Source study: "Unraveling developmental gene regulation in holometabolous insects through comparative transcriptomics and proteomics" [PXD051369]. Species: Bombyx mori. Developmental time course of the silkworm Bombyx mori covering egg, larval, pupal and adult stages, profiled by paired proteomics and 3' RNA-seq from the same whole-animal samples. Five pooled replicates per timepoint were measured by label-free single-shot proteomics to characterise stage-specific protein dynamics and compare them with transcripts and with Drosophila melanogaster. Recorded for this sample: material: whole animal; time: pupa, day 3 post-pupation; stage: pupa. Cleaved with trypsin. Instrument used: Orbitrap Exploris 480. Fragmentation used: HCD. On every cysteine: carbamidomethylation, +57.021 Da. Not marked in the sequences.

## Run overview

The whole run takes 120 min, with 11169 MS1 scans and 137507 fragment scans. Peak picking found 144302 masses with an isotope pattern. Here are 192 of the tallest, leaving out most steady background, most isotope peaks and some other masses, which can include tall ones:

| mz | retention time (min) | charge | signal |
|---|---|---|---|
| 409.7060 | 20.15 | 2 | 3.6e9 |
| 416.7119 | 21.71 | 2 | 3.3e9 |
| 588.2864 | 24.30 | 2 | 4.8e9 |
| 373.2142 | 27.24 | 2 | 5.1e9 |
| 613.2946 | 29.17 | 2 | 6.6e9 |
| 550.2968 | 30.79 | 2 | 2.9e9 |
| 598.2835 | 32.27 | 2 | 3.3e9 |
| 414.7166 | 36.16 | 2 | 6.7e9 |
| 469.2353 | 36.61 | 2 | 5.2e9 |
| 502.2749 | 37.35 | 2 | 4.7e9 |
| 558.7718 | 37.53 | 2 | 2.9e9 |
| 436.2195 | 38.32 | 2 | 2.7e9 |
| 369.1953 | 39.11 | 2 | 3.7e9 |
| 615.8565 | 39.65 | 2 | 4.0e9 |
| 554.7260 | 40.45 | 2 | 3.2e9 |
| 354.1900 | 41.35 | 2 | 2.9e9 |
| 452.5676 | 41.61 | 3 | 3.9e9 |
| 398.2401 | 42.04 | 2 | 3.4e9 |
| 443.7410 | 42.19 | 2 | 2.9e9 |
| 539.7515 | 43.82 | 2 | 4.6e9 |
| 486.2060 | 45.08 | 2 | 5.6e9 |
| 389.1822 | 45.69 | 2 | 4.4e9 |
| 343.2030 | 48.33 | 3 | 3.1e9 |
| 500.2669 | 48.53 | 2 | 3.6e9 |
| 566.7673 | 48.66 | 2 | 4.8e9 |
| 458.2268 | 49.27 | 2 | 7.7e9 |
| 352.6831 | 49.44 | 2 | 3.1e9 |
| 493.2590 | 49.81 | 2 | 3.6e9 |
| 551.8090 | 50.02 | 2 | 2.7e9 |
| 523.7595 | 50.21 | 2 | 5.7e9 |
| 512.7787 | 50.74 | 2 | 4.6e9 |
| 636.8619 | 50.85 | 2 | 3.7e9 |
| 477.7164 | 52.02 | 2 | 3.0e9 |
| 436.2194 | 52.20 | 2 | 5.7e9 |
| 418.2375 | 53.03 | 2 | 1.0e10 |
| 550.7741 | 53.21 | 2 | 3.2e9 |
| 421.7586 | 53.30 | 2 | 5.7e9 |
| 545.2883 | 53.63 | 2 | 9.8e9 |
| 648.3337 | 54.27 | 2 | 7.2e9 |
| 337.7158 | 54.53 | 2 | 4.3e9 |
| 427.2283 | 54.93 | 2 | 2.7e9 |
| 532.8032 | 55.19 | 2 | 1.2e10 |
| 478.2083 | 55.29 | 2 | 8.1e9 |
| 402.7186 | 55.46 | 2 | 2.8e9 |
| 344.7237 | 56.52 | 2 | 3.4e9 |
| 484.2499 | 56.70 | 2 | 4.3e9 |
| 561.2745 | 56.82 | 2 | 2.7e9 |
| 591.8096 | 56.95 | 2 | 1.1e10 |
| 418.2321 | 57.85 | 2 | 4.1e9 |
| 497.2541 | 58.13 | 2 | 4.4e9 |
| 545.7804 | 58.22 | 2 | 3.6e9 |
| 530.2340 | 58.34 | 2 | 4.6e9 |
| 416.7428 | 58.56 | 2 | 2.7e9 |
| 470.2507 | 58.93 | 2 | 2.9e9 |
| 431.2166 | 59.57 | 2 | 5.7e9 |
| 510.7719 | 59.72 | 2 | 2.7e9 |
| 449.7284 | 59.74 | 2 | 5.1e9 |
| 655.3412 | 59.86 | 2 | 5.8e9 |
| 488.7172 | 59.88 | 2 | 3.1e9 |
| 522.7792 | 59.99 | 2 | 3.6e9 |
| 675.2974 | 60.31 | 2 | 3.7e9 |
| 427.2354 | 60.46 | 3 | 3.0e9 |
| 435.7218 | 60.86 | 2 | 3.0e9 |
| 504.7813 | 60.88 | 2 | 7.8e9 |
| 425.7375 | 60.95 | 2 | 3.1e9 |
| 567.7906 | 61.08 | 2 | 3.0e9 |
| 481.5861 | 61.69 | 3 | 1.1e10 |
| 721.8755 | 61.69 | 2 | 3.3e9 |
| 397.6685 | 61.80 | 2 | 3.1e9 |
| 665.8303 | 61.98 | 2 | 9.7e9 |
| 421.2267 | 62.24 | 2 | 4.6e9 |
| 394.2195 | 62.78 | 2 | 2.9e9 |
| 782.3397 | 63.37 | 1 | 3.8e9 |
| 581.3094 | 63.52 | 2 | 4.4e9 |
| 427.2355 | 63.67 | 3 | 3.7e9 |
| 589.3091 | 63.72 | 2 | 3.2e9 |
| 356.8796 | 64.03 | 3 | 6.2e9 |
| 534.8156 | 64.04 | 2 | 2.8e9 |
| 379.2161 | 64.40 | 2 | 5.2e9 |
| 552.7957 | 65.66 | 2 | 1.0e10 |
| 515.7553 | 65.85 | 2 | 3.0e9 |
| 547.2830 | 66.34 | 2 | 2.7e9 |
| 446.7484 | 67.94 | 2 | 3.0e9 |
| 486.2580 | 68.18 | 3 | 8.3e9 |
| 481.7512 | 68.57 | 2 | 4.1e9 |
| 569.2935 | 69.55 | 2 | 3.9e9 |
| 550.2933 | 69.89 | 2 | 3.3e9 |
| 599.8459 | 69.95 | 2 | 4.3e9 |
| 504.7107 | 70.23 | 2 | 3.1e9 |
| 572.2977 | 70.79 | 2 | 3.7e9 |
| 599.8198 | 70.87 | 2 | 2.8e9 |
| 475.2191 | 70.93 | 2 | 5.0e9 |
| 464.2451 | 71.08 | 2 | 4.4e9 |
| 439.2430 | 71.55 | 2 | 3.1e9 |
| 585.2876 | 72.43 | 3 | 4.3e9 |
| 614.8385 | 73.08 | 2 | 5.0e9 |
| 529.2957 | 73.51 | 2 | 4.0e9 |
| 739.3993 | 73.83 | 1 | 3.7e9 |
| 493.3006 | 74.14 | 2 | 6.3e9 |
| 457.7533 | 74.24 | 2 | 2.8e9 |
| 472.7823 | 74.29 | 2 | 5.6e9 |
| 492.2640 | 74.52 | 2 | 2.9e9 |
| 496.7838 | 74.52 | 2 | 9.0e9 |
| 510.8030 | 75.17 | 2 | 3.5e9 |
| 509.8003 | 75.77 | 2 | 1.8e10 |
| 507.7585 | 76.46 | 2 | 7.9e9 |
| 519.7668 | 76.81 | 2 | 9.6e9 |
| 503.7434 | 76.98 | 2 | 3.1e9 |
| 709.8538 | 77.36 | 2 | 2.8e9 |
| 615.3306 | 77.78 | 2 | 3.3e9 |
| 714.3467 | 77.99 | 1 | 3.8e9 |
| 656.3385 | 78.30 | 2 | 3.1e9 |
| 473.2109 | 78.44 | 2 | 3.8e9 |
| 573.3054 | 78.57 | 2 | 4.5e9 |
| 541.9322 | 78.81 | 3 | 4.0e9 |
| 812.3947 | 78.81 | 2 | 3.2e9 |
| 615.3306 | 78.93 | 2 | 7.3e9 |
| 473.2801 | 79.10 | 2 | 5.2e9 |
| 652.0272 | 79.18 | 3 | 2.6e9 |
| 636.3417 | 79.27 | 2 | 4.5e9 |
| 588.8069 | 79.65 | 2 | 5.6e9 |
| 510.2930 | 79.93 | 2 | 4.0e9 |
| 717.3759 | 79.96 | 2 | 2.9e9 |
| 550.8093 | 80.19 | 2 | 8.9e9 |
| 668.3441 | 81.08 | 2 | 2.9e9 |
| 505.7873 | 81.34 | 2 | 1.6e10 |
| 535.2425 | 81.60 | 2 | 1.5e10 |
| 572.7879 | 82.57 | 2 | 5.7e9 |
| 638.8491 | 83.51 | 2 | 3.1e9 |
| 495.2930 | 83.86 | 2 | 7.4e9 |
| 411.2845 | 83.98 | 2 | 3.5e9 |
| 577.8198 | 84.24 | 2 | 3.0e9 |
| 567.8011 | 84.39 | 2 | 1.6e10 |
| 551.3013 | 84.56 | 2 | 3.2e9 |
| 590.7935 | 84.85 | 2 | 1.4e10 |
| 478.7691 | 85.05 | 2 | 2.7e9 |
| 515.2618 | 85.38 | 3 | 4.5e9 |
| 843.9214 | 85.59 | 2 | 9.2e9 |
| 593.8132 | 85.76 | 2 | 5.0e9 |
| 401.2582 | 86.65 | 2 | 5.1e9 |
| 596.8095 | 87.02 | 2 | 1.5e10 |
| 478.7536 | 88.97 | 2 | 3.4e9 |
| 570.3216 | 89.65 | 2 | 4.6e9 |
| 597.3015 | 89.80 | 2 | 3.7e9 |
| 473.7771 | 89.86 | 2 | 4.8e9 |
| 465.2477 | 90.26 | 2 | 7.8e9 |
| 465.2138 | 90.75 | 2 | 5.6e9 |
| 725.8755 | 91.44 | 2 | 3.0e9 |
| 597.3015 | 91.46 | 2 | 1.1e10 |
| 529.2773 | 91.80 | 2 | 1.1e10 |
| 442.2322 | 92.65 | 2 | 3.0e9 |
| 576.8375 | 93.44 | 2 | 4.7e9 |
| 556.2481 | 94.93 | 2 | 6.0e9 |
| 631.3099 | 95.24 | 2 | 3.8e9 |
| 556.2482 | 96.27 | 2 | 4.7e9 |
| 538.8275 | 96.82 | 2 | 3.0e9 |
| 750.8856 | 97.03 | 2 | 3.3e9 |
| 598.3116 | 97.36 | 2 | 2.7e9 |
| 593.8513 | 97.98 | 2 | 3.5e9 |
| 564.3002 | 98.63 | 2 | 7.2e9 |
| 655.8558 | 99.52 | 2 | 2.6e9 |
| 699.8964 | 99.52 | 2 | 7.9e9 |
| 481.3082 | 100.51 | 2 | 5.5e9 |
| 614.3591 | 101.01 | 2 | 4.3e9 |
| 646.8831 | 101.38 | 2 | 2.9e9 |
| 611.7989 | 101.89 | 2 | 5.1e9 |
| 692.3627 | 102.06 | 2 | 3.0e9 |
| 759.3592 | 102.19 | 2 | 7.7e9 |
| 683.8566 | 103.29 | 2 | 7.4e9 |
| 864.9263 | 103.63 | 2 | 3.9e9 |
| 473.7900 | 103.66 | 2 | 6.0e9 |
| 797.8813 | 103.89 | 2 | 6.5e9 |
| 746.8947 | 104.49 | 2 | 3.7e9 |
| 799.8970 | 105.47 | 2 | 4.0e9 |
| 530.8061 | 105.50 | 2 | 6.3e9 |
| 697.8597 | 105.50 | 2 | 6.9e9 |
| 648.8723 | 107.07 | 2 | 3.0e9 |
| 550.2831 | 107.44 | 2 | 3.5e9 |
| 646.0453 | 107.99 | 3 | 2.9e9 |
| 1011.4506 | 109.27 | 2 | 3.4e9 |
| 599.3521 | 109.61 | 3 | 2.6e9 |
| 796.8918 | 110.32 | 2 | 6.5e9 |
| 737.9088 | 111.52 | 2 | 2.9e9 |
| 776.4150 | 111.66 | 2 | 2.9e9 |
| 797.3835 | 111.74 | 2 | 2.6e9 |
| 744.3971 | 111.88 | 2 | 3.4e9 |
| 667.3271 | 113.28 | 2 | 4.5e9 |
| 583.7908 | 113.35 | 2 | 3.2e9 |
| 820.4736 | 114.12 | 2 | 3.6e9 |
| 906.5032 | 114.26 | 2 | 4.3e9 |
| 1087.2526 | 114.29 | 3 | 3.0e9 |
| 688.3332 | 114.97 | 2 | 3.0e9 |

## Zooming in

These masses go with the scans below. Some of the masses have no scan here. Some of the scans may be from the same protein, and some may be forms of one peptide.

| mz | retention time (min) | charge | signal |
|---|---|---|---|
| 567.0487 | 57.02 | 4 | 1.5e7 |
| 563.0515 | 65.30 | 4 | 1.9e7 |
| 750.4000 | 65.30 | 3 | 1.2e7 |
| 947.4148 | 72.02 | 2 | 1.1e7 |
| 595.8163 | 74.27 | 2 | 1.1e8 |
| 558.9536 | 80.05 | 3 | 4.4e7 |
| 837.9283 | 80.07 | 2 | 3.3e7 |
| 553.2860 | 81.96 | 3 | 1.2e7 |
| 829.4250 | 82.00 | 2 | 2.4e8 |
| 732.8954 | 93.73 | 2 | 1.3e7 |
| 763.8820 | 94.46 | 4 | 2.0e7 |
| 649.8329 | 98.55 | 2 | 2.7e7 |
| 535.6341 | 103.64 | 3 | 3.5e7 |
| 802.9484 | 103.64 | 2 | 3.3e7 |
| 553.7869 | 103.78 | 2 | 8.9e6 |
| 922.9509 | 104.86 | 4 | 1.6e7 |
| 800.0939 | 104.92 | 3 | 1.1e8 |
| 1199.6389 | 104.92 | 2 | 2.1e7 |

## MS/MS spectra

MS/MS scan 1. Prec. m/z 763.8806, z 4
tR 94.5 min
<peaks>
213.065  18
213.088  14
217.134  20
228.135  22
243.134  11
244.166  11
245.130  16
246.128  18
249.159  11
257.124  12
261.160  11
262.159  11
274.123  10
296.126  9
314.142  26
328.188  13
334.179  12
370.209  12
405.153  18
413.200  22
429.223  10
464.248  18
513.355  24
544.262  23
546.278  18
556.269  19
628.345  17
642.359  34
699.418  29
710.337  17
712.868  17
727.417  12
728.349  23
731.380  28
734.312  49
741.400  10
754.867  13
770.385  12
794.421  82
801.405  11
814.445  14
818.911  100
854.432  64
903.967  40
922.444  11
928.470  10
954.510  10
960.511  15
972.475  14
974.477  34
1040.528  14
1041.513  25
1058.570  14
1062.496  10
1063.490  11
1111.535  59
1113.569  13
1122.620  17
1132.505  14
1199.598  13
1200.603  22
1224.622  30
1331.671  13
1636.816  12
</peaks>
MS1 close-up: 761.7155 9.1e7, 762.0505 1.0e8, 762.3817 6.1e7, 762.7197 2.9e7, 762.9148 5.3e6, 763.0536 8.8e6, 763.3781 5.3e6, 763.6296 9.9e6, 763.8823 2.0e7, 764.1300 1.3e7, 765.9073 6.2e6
Proposed peptides:
#1 VVETDPSPFCIVAPDTVIHCDGEPIKR as its M+1 isotope (confidence 99%)
Marked peaks: 213.088 (int DP), 217.134 (int PF-CO), 245.130 (int PF), 246.128 (int CI-CO), 274.123 (int CI), 328.188 (b3), 513.355 (y4), 544.262 (b5), 546.278 (y14(3+)), 556.269 (y9(2+)), 699.418 (y6), 710.337 (b7-H2O), 712.868 (y12(2+)), 728.349 (b7), 770.385 (y13(2+)), 814.445 (y7), 818.911 (y14(2+)), 854.432 (y15(2+)), 903.967 (y16(2+)), 960.511 (y17(2+)), 972.475 (b9), 974.477 (y8), 1040.528 (y18(2+)), 1111.535 (y9), 1132.505 (b10), 1224.622 (y10), 1636.816 (y14)

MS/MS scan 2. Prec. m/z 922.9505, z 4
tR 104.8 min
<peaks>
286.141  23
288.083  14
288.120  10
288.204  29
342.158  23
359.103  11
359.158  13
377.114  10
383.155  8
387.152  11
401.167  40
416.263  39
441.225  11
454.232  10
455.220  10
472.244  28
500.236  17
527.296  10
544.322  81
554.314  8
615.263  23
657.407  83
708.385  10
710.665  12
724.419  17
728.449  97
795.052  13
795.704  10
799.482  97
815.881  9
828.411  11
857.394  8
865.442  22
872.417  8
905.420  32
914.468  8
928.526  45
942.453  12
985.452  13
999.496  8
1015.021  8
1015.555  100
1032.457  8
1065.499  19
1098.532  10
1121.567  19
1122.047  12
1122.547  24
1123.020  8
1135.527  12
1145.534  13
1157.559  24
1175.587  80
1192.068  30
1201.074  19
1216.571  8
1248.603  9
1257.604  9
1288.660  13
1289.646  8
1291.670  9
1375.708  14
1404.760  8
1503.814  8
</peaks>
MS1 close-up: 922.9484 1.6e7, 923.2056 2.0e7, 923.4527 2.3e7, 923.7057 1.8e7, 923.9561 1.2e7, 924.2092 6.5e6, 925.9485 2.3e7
Proposed peptides:
#1 LGDDVDLEQIAAESHGHVGADLASLCSEAALQQIR (confidence 99%)
Marked peaks: 286.141 (b3), 288.083 (int GDD), 288.120 (int AES), 288.204 (y2), 359.103 (int CSE-H2O), 359.158 (int AAES), 377.114 (int CSE), 383.155 (b4-H2O), 387.152 (int GDDV), 401.167 (b4), 416.263 (y3), 472.244 (a5), 500.236 (b5), 527.296 (y4-NH3), 544.322 (y4), 615.263 (b6), 657.407 (y5), 710.665 (b21(3+)), 728.449 (y6), 799.482 (y7), 857.394 (b8), 928.526 (y8), 985.452 (b9), 1015.555 (y9), 1065.499 (b21(2+)), 1098.532 (b10), 1122.047 (b22(2+)), 1122.547 (b22(2+) M+1), 1157.559 (b23(2+)), 1175.587 (y10), 1192.068 (b24-H2O(2+)), 1201.074 (b24(2+)), 1248.603 (b25-H2O(2+)), 1257.604 (b25(2+)), 1288.660 (y11), 1375.708 (y12)

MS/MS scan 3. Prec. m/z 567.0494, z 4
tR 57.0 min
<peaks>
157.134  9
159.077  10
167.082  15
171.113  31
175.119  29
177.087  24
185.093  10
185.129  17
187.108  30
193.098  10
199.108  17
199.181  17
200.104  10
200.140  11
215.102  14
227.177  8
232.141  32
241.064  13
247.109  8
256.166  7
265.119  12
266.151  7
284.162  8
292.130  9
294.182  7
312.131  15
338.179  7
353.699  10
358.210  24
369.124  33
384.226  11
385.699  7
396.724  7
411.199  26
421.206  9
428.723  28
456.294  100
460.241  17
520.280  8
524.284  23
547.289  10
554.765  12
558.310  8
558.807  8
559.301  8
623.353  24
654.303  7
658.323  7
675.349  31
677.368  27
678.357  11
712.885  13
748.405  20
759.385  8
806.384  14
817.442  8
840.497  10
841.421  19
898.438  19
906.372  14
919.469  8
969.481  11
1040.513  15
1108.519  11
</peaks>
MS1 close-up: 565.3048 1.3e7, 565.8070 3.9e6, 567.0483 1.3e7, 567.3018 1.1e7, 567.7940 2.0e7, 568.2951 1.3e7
Proposed peptides:
#1 SSHVIVM[Oxidation]AATNRPNSIDPALR (confidence 90%)
Marked peaks: 175.119 (y1), 312.131 (b3), 385.699 (b7(2+)), 411.199 (b4), 456.294 (y4), 524.284 (b5), 623.353 (b6), 677.368 (y12(2+)), 712.885 (y13(2+)), 748.405 (y14(2+)), 841.421 (b8)

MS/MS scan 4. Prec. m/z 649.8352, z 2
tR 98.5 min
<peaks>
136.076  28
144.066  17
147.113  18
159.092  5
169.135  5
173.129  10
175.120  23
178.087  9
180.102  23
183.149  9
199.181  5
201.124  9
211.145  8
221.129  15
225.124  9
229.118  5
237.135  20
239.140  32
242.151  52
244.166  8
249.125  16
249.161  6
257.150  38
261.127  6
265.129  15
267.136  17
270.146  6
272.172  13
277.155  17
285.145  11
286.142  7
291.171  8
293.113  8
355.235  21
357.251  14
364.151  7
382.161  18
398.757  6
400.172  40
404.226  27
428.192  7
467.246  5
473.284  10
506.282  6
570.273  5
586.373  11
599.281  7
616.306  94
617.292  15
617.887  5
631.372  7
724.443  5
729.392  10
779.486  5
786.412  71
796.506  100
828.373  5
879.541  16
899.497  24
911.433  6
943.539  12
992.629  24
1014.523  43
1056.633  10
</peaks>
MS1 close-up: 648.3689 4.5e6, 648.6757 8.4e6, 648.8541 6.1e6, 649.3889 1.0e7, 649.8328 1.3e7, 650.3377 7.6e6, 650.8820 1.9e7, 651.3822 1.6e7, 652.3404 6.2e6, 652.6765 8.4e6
Proposed peptides:
#1 [Acetyl]-EIDIGIPDATGR (confidence 75%)
#2 none of these (confidence 25%)
Marked peaks: 144.066 (a1), 175.120 (y1), 257.150 (a2), 267.136 (b2-H2O), 285.145 (b2), 286.142 (int DIG), 382.161 (b3-H2O), 400.172 (b3), 404.226 (y4), 570.273 (b5), 599.281 (y6-NH3), 616.306 (y6), 729.392 (y7), 786.412 (y8), 899.497 (y9), 1014.523 (y10)

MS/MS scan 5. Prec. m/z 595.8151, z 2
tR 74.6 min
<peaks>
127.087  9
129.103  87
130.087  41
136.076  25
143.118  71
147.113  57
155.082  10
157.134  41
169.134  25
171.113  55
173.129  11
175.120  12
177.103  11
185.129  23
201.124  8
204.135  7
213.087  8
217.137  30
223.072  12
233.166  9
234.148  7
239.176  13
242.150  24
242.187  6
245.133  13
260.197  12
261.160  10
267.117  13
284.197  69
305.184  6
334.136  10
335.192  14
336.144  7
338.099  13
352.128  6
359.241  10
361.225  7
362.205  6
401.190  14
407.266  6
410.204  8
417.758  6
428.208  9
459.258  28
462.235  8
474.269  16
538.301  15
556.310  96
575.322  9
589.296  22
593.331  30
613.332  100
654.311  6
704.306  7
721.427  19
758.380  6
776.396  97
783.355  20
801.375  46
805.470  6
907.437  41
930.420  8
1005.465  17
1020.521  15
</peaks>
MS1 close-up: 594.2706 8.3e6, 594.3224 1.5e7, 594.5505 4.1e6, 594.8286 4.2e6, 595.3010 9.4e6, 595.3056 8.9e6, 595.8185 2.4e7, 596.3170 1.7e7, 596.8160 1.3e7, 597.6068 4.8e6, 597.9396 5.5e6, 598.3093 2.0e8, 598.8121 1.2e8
Proposed peptides:
#1 GILMYGPPGTGK (confidence 99%)
Marked peaks: 127.087 (int GP-CO), 129.103 (y1-H2O), 130.087 (y1-NH3), 136.076 (Imm-Y), 143.118 (a2), 147.113 (y1), 155.082 (int GP), 171.113 (b2), 204.135 (y2), 217.137 (int LM-CO), 245.133 (int LM), 284.197 (b3), 305.184 (y3), 362.205 (y4), 410.204 (int PPGTG), 459.258 (y5), 538.301 (y6-H2O), 556.310 (y6), 613.332 (y7), 758.380 (y8-H2O), 776.396 (y8), 907.437 (y9), 1020.521 (y10)
Likely co-fragmented peptide: AIGFPDDDAIR [z=2] - 175.120 (y1), 185.129 (b2), 242.150 (b3), 359.241 (y3), 474.269 (y4), 589.296 (y5), 801.375 (y7), 1005.465 (y9)

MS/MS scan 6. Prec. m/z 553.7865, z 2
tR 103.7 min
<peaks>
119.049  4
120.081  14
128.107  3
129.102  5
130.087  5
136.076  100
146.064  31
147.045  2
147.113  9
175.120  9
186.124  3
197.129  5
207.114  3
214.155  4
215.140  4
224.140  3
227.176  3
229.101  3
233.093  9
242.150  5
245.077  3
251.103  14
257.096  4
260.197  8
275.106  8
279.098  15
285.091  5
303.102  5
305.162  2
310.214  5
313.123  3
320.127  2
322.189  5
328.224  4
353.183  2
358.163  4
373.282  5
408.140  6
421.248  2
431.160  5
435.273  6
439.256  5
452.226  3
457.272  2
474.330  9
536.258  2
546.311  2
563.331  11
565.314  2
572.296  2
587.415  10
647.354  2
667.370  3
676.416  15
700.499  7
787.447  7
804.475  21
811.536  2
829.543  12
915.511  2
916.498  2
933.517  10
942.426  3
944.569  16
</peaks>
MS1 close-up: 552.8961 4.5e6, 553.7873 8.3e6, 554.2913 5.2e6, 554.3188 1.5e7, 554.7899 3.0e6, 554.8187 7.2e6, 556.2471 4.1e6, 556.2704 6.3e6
Proposed peptides:
#1 [Acetyl]-MEQLQLFR (confidence 85%)
#2 none of these (confidence 15%)
Marked peaks: 120.081 (Imm-F), 146.064 (a1), 175.120 (y1), 275.106 (a2), 285.091 (b2-H2O), 303.102 (b2), 305.162 (y2-NH3), 322.189 (y2), 431.160 (b3), 435.273 (y3), 563.331 (y4), 676.416 (y5), 787.447 (y6-NH3), 804.475 (y6), 915.511 (y7-H2O), 916.498 (y7-NH3), 933.517 (y7)

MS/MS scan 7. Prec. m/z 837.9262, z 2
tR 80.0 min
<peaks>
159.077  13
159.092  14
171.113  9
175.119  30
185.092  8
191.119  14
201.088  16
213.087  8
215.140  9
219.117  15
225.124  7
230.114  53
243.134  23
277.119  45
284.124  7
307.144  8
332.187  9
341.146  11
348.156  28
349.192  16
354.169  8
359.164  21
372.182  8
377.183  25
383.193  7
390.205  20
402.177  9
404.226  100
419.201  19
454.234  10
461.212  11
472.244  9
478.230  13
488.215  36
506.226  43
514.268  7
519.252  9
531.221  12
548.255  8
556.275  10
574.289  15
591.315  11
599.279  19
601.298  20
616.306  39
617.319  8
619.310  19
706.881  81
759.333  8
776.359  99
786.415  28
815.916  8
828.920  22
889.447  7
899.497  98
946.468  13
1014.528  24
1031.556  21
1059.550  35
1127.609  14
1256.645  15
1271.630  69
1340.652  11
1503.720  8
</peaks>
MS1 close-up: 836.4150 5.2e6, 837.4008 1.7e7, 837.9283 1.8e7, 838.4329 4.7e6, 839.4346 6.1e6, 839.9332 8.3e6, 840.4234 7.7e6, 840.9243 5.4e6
Proposed peptides:
#1 FDREIDIGIPDATGR (confidence 99%)
Marked peaks: 159.077 (int TG), 171.113 (int IG), 175.119 (y1), 185.092 (int PD-CO), 213.087 (int PD), 215.140 (int EI-CO), 225.124 (int EI-H2O), 230.114 (int ATG), 243.134 (int EI), 284.124 (int PDA), 383.193 (int GIPD), 402.177 (b3-NH3), 404.226 (y4), 419.201 (b3), 514.268 (int DREI), 519.252 (y5), 531.221 (b4-NH3), 599.279 (y6-NH3), 616.306 (y6), 706.881 (y13(2+)), 759.333 (b6-NH3), 776.359 (b6), 786.415 (y8), 828.920 (precursor-H2O(2+)), 889.447 (b7), 899.497 (y9), 946.468 (b8), 1014.528 (y10), 1031.556 (a9), 1059.550 (b9), 1127.609 (y11), 1256.645 (y12), 1271.630 (b11)

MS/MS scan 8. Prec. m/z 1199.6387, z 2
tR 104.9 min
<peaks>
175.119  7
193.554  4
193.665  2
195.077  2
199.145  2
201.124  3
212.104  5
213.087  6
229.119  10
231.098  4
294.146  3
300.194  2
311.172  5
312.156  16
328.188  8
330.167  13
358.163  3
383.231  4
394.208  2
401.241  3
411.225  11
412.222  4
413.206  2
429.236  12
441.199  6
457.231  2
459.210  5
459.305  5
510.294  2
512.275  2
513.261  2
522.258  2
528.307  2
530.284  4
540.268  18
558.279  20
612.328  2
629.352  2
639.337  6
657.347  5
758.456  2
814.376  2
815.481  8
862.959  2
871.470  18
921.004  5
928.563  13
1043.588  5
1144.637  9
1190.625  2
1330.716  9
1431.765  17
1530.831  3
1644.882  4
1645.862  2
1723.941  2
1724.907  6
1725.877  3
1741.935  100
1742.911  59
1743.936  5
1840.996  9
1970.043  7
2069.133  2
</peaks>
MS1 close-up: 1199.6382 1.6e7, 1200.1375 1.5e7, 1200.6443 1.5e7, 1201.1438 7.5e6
Proposed peptides:
#1 ETVVEVPNVTWTDIGGLEGVKR (confidence 99%)
Marked peaks: 175.119 (y1), 199.145 (int VV), 201.124 (int TV), 212.104 (int PN), 213.087 (b2-H2O), 229.119 (int VE), 231.098 (b2), 300.194 (int TVV), 311.172 (int VPN), 312.156 (b3-H2O), 328.188 (int VVE), 330.167 (b3), 401.241 (a4), 411.225 (b4-H2O), 412.222 (int PNVT), 429.236 (b4), 459.305 (y4), 530.284 (a5), 540.268 (b5-H2O), 558.279 (b5), 629.352 (a6), 639.337 (b6-H2O), 657.347 (b6), 758.456 (y7), 815.481 (y8), 862.959 (y16-NH3(2+)), 871.470 (y16(2+)), 921.004 (y17(2+)), 928.563 (y9), 1043.588 (y10), 1144.637 (y11), 1190.625 (precursor-H2O(2+)), 1330.716 (y12), 1431.765 (y13), 1530.831 (y14), 1644.882 (y15), 1724.907 (y16-NH3), 1741.935 (y16), 1840.996 (y17), 1970.043 (y18)

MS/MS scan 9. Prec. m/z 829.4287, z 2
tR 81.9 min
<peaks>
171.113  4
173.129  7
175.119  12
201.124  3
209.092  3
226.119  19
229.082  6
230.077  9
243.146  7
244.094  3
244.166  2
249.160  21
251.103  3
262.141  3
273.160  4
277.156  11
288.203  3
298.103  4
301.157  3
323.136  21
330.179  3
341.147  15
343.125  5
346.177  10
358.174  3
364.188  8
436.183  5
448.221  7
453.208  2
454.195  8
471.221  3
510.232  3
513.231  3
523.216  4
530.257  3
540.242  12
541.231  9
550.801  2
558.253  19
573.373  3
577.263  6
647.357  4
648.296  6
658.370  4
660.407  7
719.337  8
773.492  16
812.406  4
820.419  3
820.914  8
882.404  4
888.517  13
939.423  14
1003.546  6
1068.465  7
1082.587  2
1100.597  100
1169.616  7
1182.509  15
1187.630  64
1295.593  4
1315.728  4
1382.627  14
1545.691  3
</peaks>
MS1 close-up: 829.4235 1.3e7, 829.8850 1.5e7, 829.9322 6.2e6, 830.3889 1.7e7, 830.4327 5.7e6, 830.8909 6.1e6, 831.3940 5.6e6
Proposed peptides:
#1 [Acetyl]-ADNKSPDDLSTAILR (confidence 99%)
Marked peaks: 173.129 (int LS-CO), 175.119 (y1), 201.124 (int LS), 229.082 (b2), 230.077 (int DN), 243.146 (int NK), 288.203 (y2), 330.179 (int NKS), 343.125 (b3), 358.174 (int DNK), 453.208 (b4-H2O), 454.195 (b4-NH3), 471.221 (b4), 530.257 (a5), 540.242 (b5-H2O), 541.231 (b5-NH3), 550.801 (y10(2+)), 558.253 (b5), 573.373 (y5), 658.370 (y12(2+)), 660.407 (y6), 773.492 (y7), 820.419 (precursor-H2O(2+)), 820.914 (precursor-NH3(2+)), 888.517 (y8), 1003.546 (y9), 1082.587 (y10-H2O), 1100.597 (y10), 1169.616 (y11-H2O), 1187.630 (y11), 1315.728 (y12)

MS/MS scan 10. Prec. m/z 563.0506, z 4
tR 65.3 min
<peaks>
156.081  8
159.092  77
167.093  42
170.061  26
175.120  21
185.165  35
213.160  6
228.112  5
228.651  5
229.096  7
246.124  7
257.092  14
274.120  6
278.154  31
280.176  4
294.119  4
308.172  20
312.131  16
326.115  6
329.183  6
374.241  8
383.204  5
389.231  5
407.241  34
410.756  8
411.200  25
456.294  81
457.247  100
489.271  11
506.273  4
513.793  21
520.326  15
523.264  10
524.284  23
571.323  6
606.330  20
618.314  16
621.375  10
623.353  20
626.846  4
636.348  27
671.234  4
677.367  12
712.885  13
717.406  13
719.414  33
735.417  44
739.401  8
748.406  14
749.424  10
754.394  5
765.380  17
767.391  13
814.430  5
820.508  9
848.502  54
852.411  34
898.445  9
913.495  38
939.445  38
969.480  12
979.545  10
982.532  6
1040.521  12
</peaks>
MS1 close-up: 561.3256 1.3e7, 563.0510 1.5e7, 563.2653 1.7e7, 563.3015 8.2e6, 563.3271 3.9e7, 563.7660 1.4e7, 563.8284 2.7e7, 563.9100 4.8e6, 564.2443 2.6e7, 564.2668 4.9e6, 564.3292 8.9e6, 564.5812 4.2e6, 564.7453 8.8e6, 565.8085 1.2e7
Compared with scan 3, the neutral mass is about 16.00 Da lighter. Shared peaks include that scan's b4, b5, b6, y1, y4, y12(2+), y13(2+) and y14(2+).
Proposed peptides:
#1 SSHVIVMAATNRPNSIDPALR (confidence 99%)
Marked peaks: 175.120 (y1), 228.651 (y4(2+)), 294.119 (b3-H2O), 312.131 (b3), 383.204 (a4), 411.200 (b4), 456.294 (y4), 506.273 (b5-H2O), 524.284 (b5), 571.323 (y5), 623.353 (b6), 626.846 (y11(2+)), 677.367 (y12(2+)), 712.885 (y13(2+)), 739.401 (y14-H2O(2+)), 748.406 (y14(2+)), 754.394 (b7), 982.532 (y9)
Likely co-fragmented peptide: WSSFEDNLK [z=2] - 274.120 (b2), 374.241 (y3), 489.271 (y4), 618.314 (y5), 765.380 (y6), 852.411 (y7), 939.445 (y8)

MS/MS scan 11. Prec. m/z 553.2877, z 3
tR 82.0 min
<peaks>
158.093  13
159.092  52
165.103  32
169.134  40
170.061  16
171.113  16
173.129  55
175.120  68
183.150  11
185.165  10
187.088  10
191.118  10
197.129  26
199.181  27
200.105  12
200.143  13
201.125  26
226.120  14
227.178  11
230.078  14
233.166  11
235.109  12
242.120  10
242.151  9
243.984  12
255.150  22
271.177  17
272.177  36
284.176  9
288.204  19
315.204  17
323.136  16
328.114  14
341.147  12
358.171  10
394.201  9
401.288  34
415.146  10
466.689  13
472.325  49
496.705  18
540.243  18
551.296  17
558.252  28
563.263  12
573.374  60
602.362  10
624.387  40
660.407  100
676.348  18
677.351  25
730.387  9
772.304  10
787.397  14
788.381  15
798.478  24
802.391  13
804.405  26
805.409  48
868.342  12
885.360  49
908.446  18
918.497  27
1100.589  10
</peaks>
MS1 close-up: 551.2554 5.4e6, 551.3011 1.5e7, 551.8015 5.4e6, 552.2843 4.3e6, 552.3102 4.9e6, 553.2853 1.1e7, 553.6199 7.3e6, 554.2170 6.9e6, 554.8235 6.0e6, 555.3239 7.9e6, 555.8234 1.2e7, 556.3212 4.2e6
The same neutral mass as scan 9, in a different charge state and at about the same time. The peaks in common include scan 9's b5, y1, y2, y5, y6 and y10.
Proposed peptides:
#1 [Acetyl]-ADNKSPDDLSTAILR (confidence 99%)
Marked peaks: 158.093 (y1-NH3), 175.120 (y1), 271.177 (y2-NH3), 288.204 (y2), 328.114 (int PDD), 358.171 (int DNK), 401.288 (y3), 415.146 (int SPDD), 472.325 (y4), 540.243 (b5-H2O), 558.252 (b5), 573.374 (y5), 660.407 (y6), 868.342 (b8-NH3), 885.360 (b8), 1100.589 (y10)

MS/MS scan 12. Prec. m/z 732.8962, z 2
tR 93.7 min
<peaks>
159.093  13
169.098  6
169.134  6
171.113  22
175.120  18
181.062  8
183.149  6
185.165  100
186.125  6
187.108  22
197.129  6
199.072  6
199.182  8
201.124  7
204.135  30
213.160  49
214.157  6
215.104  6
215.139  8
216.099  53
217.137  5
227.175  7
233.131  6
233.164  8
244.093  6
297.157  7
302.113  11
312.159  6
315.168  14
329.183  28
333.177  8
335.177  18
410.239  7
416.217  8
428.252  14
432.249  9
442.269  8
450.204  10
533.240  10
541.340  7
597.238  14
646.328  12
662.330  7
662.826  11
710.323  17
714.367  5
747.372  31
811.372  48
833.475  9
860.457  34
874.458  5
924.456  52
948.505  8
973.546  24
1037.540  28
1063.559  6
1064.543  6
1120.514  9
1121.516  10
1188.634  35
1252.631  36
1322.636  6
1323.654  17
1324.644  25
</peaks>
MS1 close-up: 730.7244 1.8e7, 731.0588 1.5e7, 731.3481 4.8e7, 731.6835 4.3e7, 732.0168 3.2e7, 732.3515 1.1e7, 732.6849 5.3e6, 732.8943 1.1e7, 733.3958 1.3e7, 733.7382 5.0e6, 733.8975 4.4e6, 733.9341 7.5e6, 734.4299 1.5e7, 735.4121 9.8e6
Proposed peptides:
#1 IVSQLLTLM[Oxidation]DGMK (confidence 95%)
Marked peaks: 185.165 (a2), 213.160 (b2), 297.157 (int VSQ-H2O), 315.168 (int VSQ), 329.183 (int SQL), 335.177 (y3), 410.239 (b4-H2O), 428.252 (b4), 442.269 (int SQLL), 450.204 (y4), 533.240 (y5-CH4SO), 541.340 (b5), 597.238 (y5), 646.328 (y6-CH4SO), 710.323 (y6), 747.372 (y7-CH4SO), 811.372 (y7), 860.457 (y8-CH4SO), 924.456 (y8), 973.546 (y9-CH4SO), 1037.540 (y9), 1188.634 (y11-CH4SO), 1252.631 (y11)

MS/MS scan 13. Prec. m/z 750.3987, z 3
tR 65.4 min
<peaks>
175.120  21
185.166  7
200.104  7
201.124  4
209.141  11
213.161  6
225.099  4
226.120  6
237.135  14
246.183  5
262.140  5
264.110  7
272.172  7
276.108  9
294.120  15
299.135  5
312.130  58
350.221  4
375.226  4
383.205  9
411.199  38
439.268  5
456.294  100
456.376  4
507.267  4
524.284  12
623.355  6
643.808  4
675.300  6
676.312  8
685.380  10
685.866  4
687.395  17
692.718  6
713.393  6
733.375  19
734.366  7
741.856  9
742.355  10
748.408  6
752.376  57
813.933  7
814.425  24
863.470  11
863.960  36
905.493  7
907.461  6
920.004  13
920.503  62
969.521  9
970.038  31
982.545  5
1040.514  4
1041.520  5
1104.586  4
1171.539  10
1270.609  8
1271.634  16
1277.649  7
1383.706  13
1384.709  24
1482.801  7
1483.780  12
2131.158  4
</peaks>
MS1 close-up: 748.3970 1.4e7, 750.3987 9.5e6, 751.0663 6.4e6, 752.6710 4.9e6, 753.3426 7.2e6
The same neutral mass as scan 10, in a different charge state and at about the same time. Recurring here: scan 10's b3, b4, b5, b6, y1, y4, y9 and y14(2+).
Proposed peptides:
#1 SSHVIVMAATNRPNSIDPALR (confidence 90%)
Marked peaks: 175.120 (y1), 294.120 (b3-H2O), 299.135 (int PNS), 312.130 (b3), 350.221 (int HVI), 383.205 (a4), 411.199 (b4), 439.268 (y4-NH3), 456.294 (y4), 524.284 (b5), 623.355 (b6), 748.408 (y14(2+)), 813.933 (y15(2+)), 863.470 (y16(2+)), 920.004 (y17(2+)), 969.521 (y18(2+)), 982.545 (y9)

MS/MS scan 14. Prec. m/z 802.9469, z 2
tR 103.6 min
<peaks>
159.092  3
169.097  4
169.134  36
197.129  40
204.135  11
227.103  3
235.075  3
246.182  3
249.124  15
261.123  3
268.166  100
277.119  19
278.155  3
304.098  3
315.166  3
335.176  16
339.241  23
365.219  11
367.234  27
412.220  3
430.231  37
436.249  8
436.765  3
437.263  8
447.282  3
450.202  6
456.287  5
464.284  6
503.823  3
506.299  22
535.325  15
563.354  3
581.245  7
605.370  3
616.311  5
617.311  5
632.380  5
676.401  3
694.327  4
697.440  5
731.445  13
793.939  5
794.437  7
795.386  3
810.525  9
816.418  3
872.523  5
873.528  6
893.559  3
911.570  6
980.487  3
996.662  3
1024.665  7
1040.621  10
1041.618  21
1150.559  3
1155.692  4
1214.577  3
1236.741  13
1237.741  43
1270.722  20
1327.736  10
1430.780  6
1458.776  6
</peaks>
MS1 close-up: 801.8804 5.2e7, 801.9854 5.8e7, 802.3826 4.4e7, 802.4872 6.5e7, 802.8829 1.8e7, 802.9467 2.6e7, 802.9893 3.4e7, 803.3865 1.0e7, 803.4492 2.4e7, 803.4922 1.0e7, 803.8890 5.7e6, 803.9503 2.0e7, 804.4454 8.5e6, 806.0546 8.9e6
Proposed peptides:
#1 RIVSQLLTLMDGMK (confidence 99%)
Marked peaks: 261.123 (y2-NH3), 278.155 (y2), 304.098 (int MDG), 315.166 (int VSQ), 335.176 (y3), 447.282 (b8-H2O(2+)), 450.202 (y4), 456.287 (b4), 503.823 (b9-H2O(2+)), 581.245 (y5), 694.327 (y6), 697.440 (b6), 793.939 (precursor-H2O(2+)), 794.437 (precursor-NH3(2+)), 795.386 (y7), 810.525 (b7), 893.559 (b8-H2O), 911.570 (b8), 996.662 (a9), 1024.665 (b9), 1155.692 (b10), 1270.722 (b11), 1327.736 (b12), 1430.780 (y13-H2O), 1458.776 (b13)

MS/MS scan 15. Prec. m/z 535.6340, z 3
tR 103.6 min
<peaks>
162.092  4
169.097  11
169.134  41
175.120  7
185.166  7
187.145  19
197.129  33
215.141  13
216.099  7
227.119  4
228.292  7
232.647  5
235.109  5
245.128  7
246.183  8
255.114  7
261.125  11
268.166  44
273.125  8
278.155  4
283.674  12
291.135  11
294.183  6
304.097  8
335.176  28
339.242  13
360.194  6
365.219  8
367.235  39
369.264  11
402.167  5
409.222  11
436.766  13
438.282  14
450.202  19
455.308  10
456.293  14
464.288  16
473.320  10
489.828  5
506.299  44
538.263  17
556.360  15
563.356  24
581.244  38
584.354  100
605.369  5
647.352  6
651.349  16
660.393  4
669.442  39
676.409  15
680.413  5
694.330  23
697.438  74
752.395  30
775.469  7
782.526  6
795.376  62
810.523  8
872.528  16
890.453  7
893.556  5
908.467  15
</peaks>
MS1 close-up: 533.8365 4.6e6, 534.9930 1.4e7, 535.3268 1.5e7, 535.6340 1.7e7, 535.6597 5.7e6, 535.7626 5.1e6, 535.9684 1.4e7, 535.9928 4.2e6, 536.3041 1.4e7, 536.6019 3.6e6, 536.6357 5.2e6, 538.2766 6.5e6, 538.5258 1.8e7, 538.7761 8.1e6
The same neutral mass as scan 14, at another charge and at about the same time. Shared peaks include that scan's b6, b7, y2, y3, y4, y5, y6 and y7.
Proposed peptides:
#1 RIVSQLLTLMDGMK (confidence 99%)
Marked peaks: 187.145 (int LT-CO), 197.129 (int LT-H2O), 215.141 (int LT), 216.099 (int SQ), 261.125 (y2-NH3), 278.155 (y2), 283.674 (b5-H2O(2+)), 304.097 (int MDG), 335.176 (y3), 369.264 (b3), 438.282 (b4-H2O), 450.202 (y4), 456.293 (b4), 556.360 (a5), 581.244 (y5), 584.354 (b5), 669.442 (a6), 680.413 (b6-NH3), 694.330 (y6), 697.438 (b6), 782.526 (a7), 795.376 (y7), 810.523 (b7), 890.453 (y8-H2O), 893.556 (b8-H2O), 908.467 (y8)

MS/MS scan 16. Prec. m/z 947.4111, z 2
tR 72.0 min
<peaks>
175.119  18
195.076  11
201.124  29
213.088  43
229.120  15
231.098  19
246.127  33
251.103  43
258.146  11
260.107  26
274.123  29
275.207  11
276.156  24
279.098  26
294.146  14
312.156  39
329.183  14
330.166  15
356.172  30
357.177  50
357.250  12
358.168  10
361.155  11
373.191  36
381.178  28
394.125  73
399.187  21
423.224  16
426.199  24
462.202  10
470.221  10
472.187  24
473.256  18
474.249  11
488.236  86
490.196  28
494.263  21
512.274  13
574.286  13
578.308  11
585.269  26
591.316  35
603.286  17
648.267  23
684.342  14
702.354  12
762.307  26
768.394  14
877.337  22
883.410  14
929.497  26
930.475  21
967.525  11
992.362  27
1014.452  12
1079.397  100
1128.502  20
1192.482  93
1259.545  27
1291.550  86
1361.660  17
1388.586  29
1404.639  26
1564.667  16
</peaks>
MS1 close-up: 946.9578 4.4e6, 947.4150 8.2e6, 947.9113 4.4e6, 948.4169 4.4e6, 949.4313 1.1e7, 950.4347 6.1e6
Proposed peptides:
#1 ETVCIVLSDDNCPDEK (confidence 99%)
Marked peaks: 201.124 (int TV), 213.088 (b2-H2O), 231.098 (b2), 246.127 (int CI-CO), 258.146 (y2-H2O), 260.107 (int VC), 274.123 (int CI), 276.156 (y2), 312.156 (b3-H2O), 330.166 (b3), 361.155 (int TVC), 373.191 (int VCI), 462.202 (a4), 470.221 (y4-H2O), 472.187 (b4-H2O), 488.236 (y4), 490.196 (b4), 585.269 (b5-H2O), 603.286 (b5), 648.267 (y5), 684.342 (b6-H2O), 702.354 (b6), 762.307 (y6), 877.337 (y7), 992.362 (y8), 1079.397 (y9), 1192.482 (y10), 1291.550 (y11), 1388.586 (b12-H2O), 1404.639 (y12), 1564.667 (y13)

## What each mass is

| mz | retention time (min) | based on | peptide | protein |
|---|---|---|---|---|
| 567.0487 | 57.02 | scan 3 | SSHVIVM[Oxidation]AATNRPNSIDPALR | ter94 |
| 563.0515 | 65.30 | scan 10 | SSHVIVMAATNRPNSIDPALR | ter94 |
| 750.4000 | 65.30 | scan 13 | SSHVIVMAATNRPNSIDPALR | ter94 |
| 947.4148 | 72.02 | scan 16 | ETVCIVLSDDNCPDEK | ter94 |
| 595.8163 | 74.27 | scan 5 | GILMYGPPGTGK | ter94 |
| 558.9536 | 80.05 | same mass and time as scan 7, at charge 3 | FDREIDIGIPDATGR | ter94 |
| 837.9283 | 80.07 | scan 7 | FDREIDIGIPDATGR | ter94 |
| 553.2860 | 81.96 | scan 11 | [Acetyl]-ADNKSPDDLSTAILR | ter94 |
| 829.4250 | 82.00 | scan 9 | [Acetyl]-ADNKSPDDLSTAILR | ter94 |
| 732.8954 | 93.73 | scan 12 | IVSQLLTLM[Oxidation]DGMK | ter94 |
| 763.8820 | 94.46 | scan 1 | VVETDPSPFCIVAPDTVIHCDGEPIKR as its M+1 isotope | ter94 |
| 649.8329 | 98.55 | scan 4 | [Acetyl]-EIDIGIPDATGR (uncertain) | ter94, if the peptide is right |
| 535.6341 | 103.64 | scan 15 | RIVSQLLTLMDGMK | ter94 |
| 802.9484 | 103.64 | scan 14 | RIVSQLLTLMDGMK | ter94 |
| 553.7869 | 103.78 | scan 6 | [Acetyl]-MEQLQLFR | ter94 |
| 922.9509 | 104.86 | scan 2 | LGDDVDLEQIAAESHGHVGADLASLCSEAALQQIR | ter94 |
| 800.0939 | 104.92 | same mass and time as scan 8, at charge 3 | ETVVEVPNVTWTDIGGLEGVKR | ter94 |
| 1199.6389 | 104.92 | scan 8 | ETVVEVPNVTWTDIGGLEGVKR | ter94 |

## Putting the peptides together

- Scans 1, 2, 3, 5, 6, 7, 8, 9, 10, 11, 12, 13, 14, 15 and 16: 11 peptides of vesicle-fusing ATPase (ter94, Q2V0H5). These scans cover residues 2-16, 44-51, 64-79, 163-189, 238-249, 321-334, 336-356, 361-375, 388-422 and 464-485 of its 805 residues. Scan 4 may belong here too.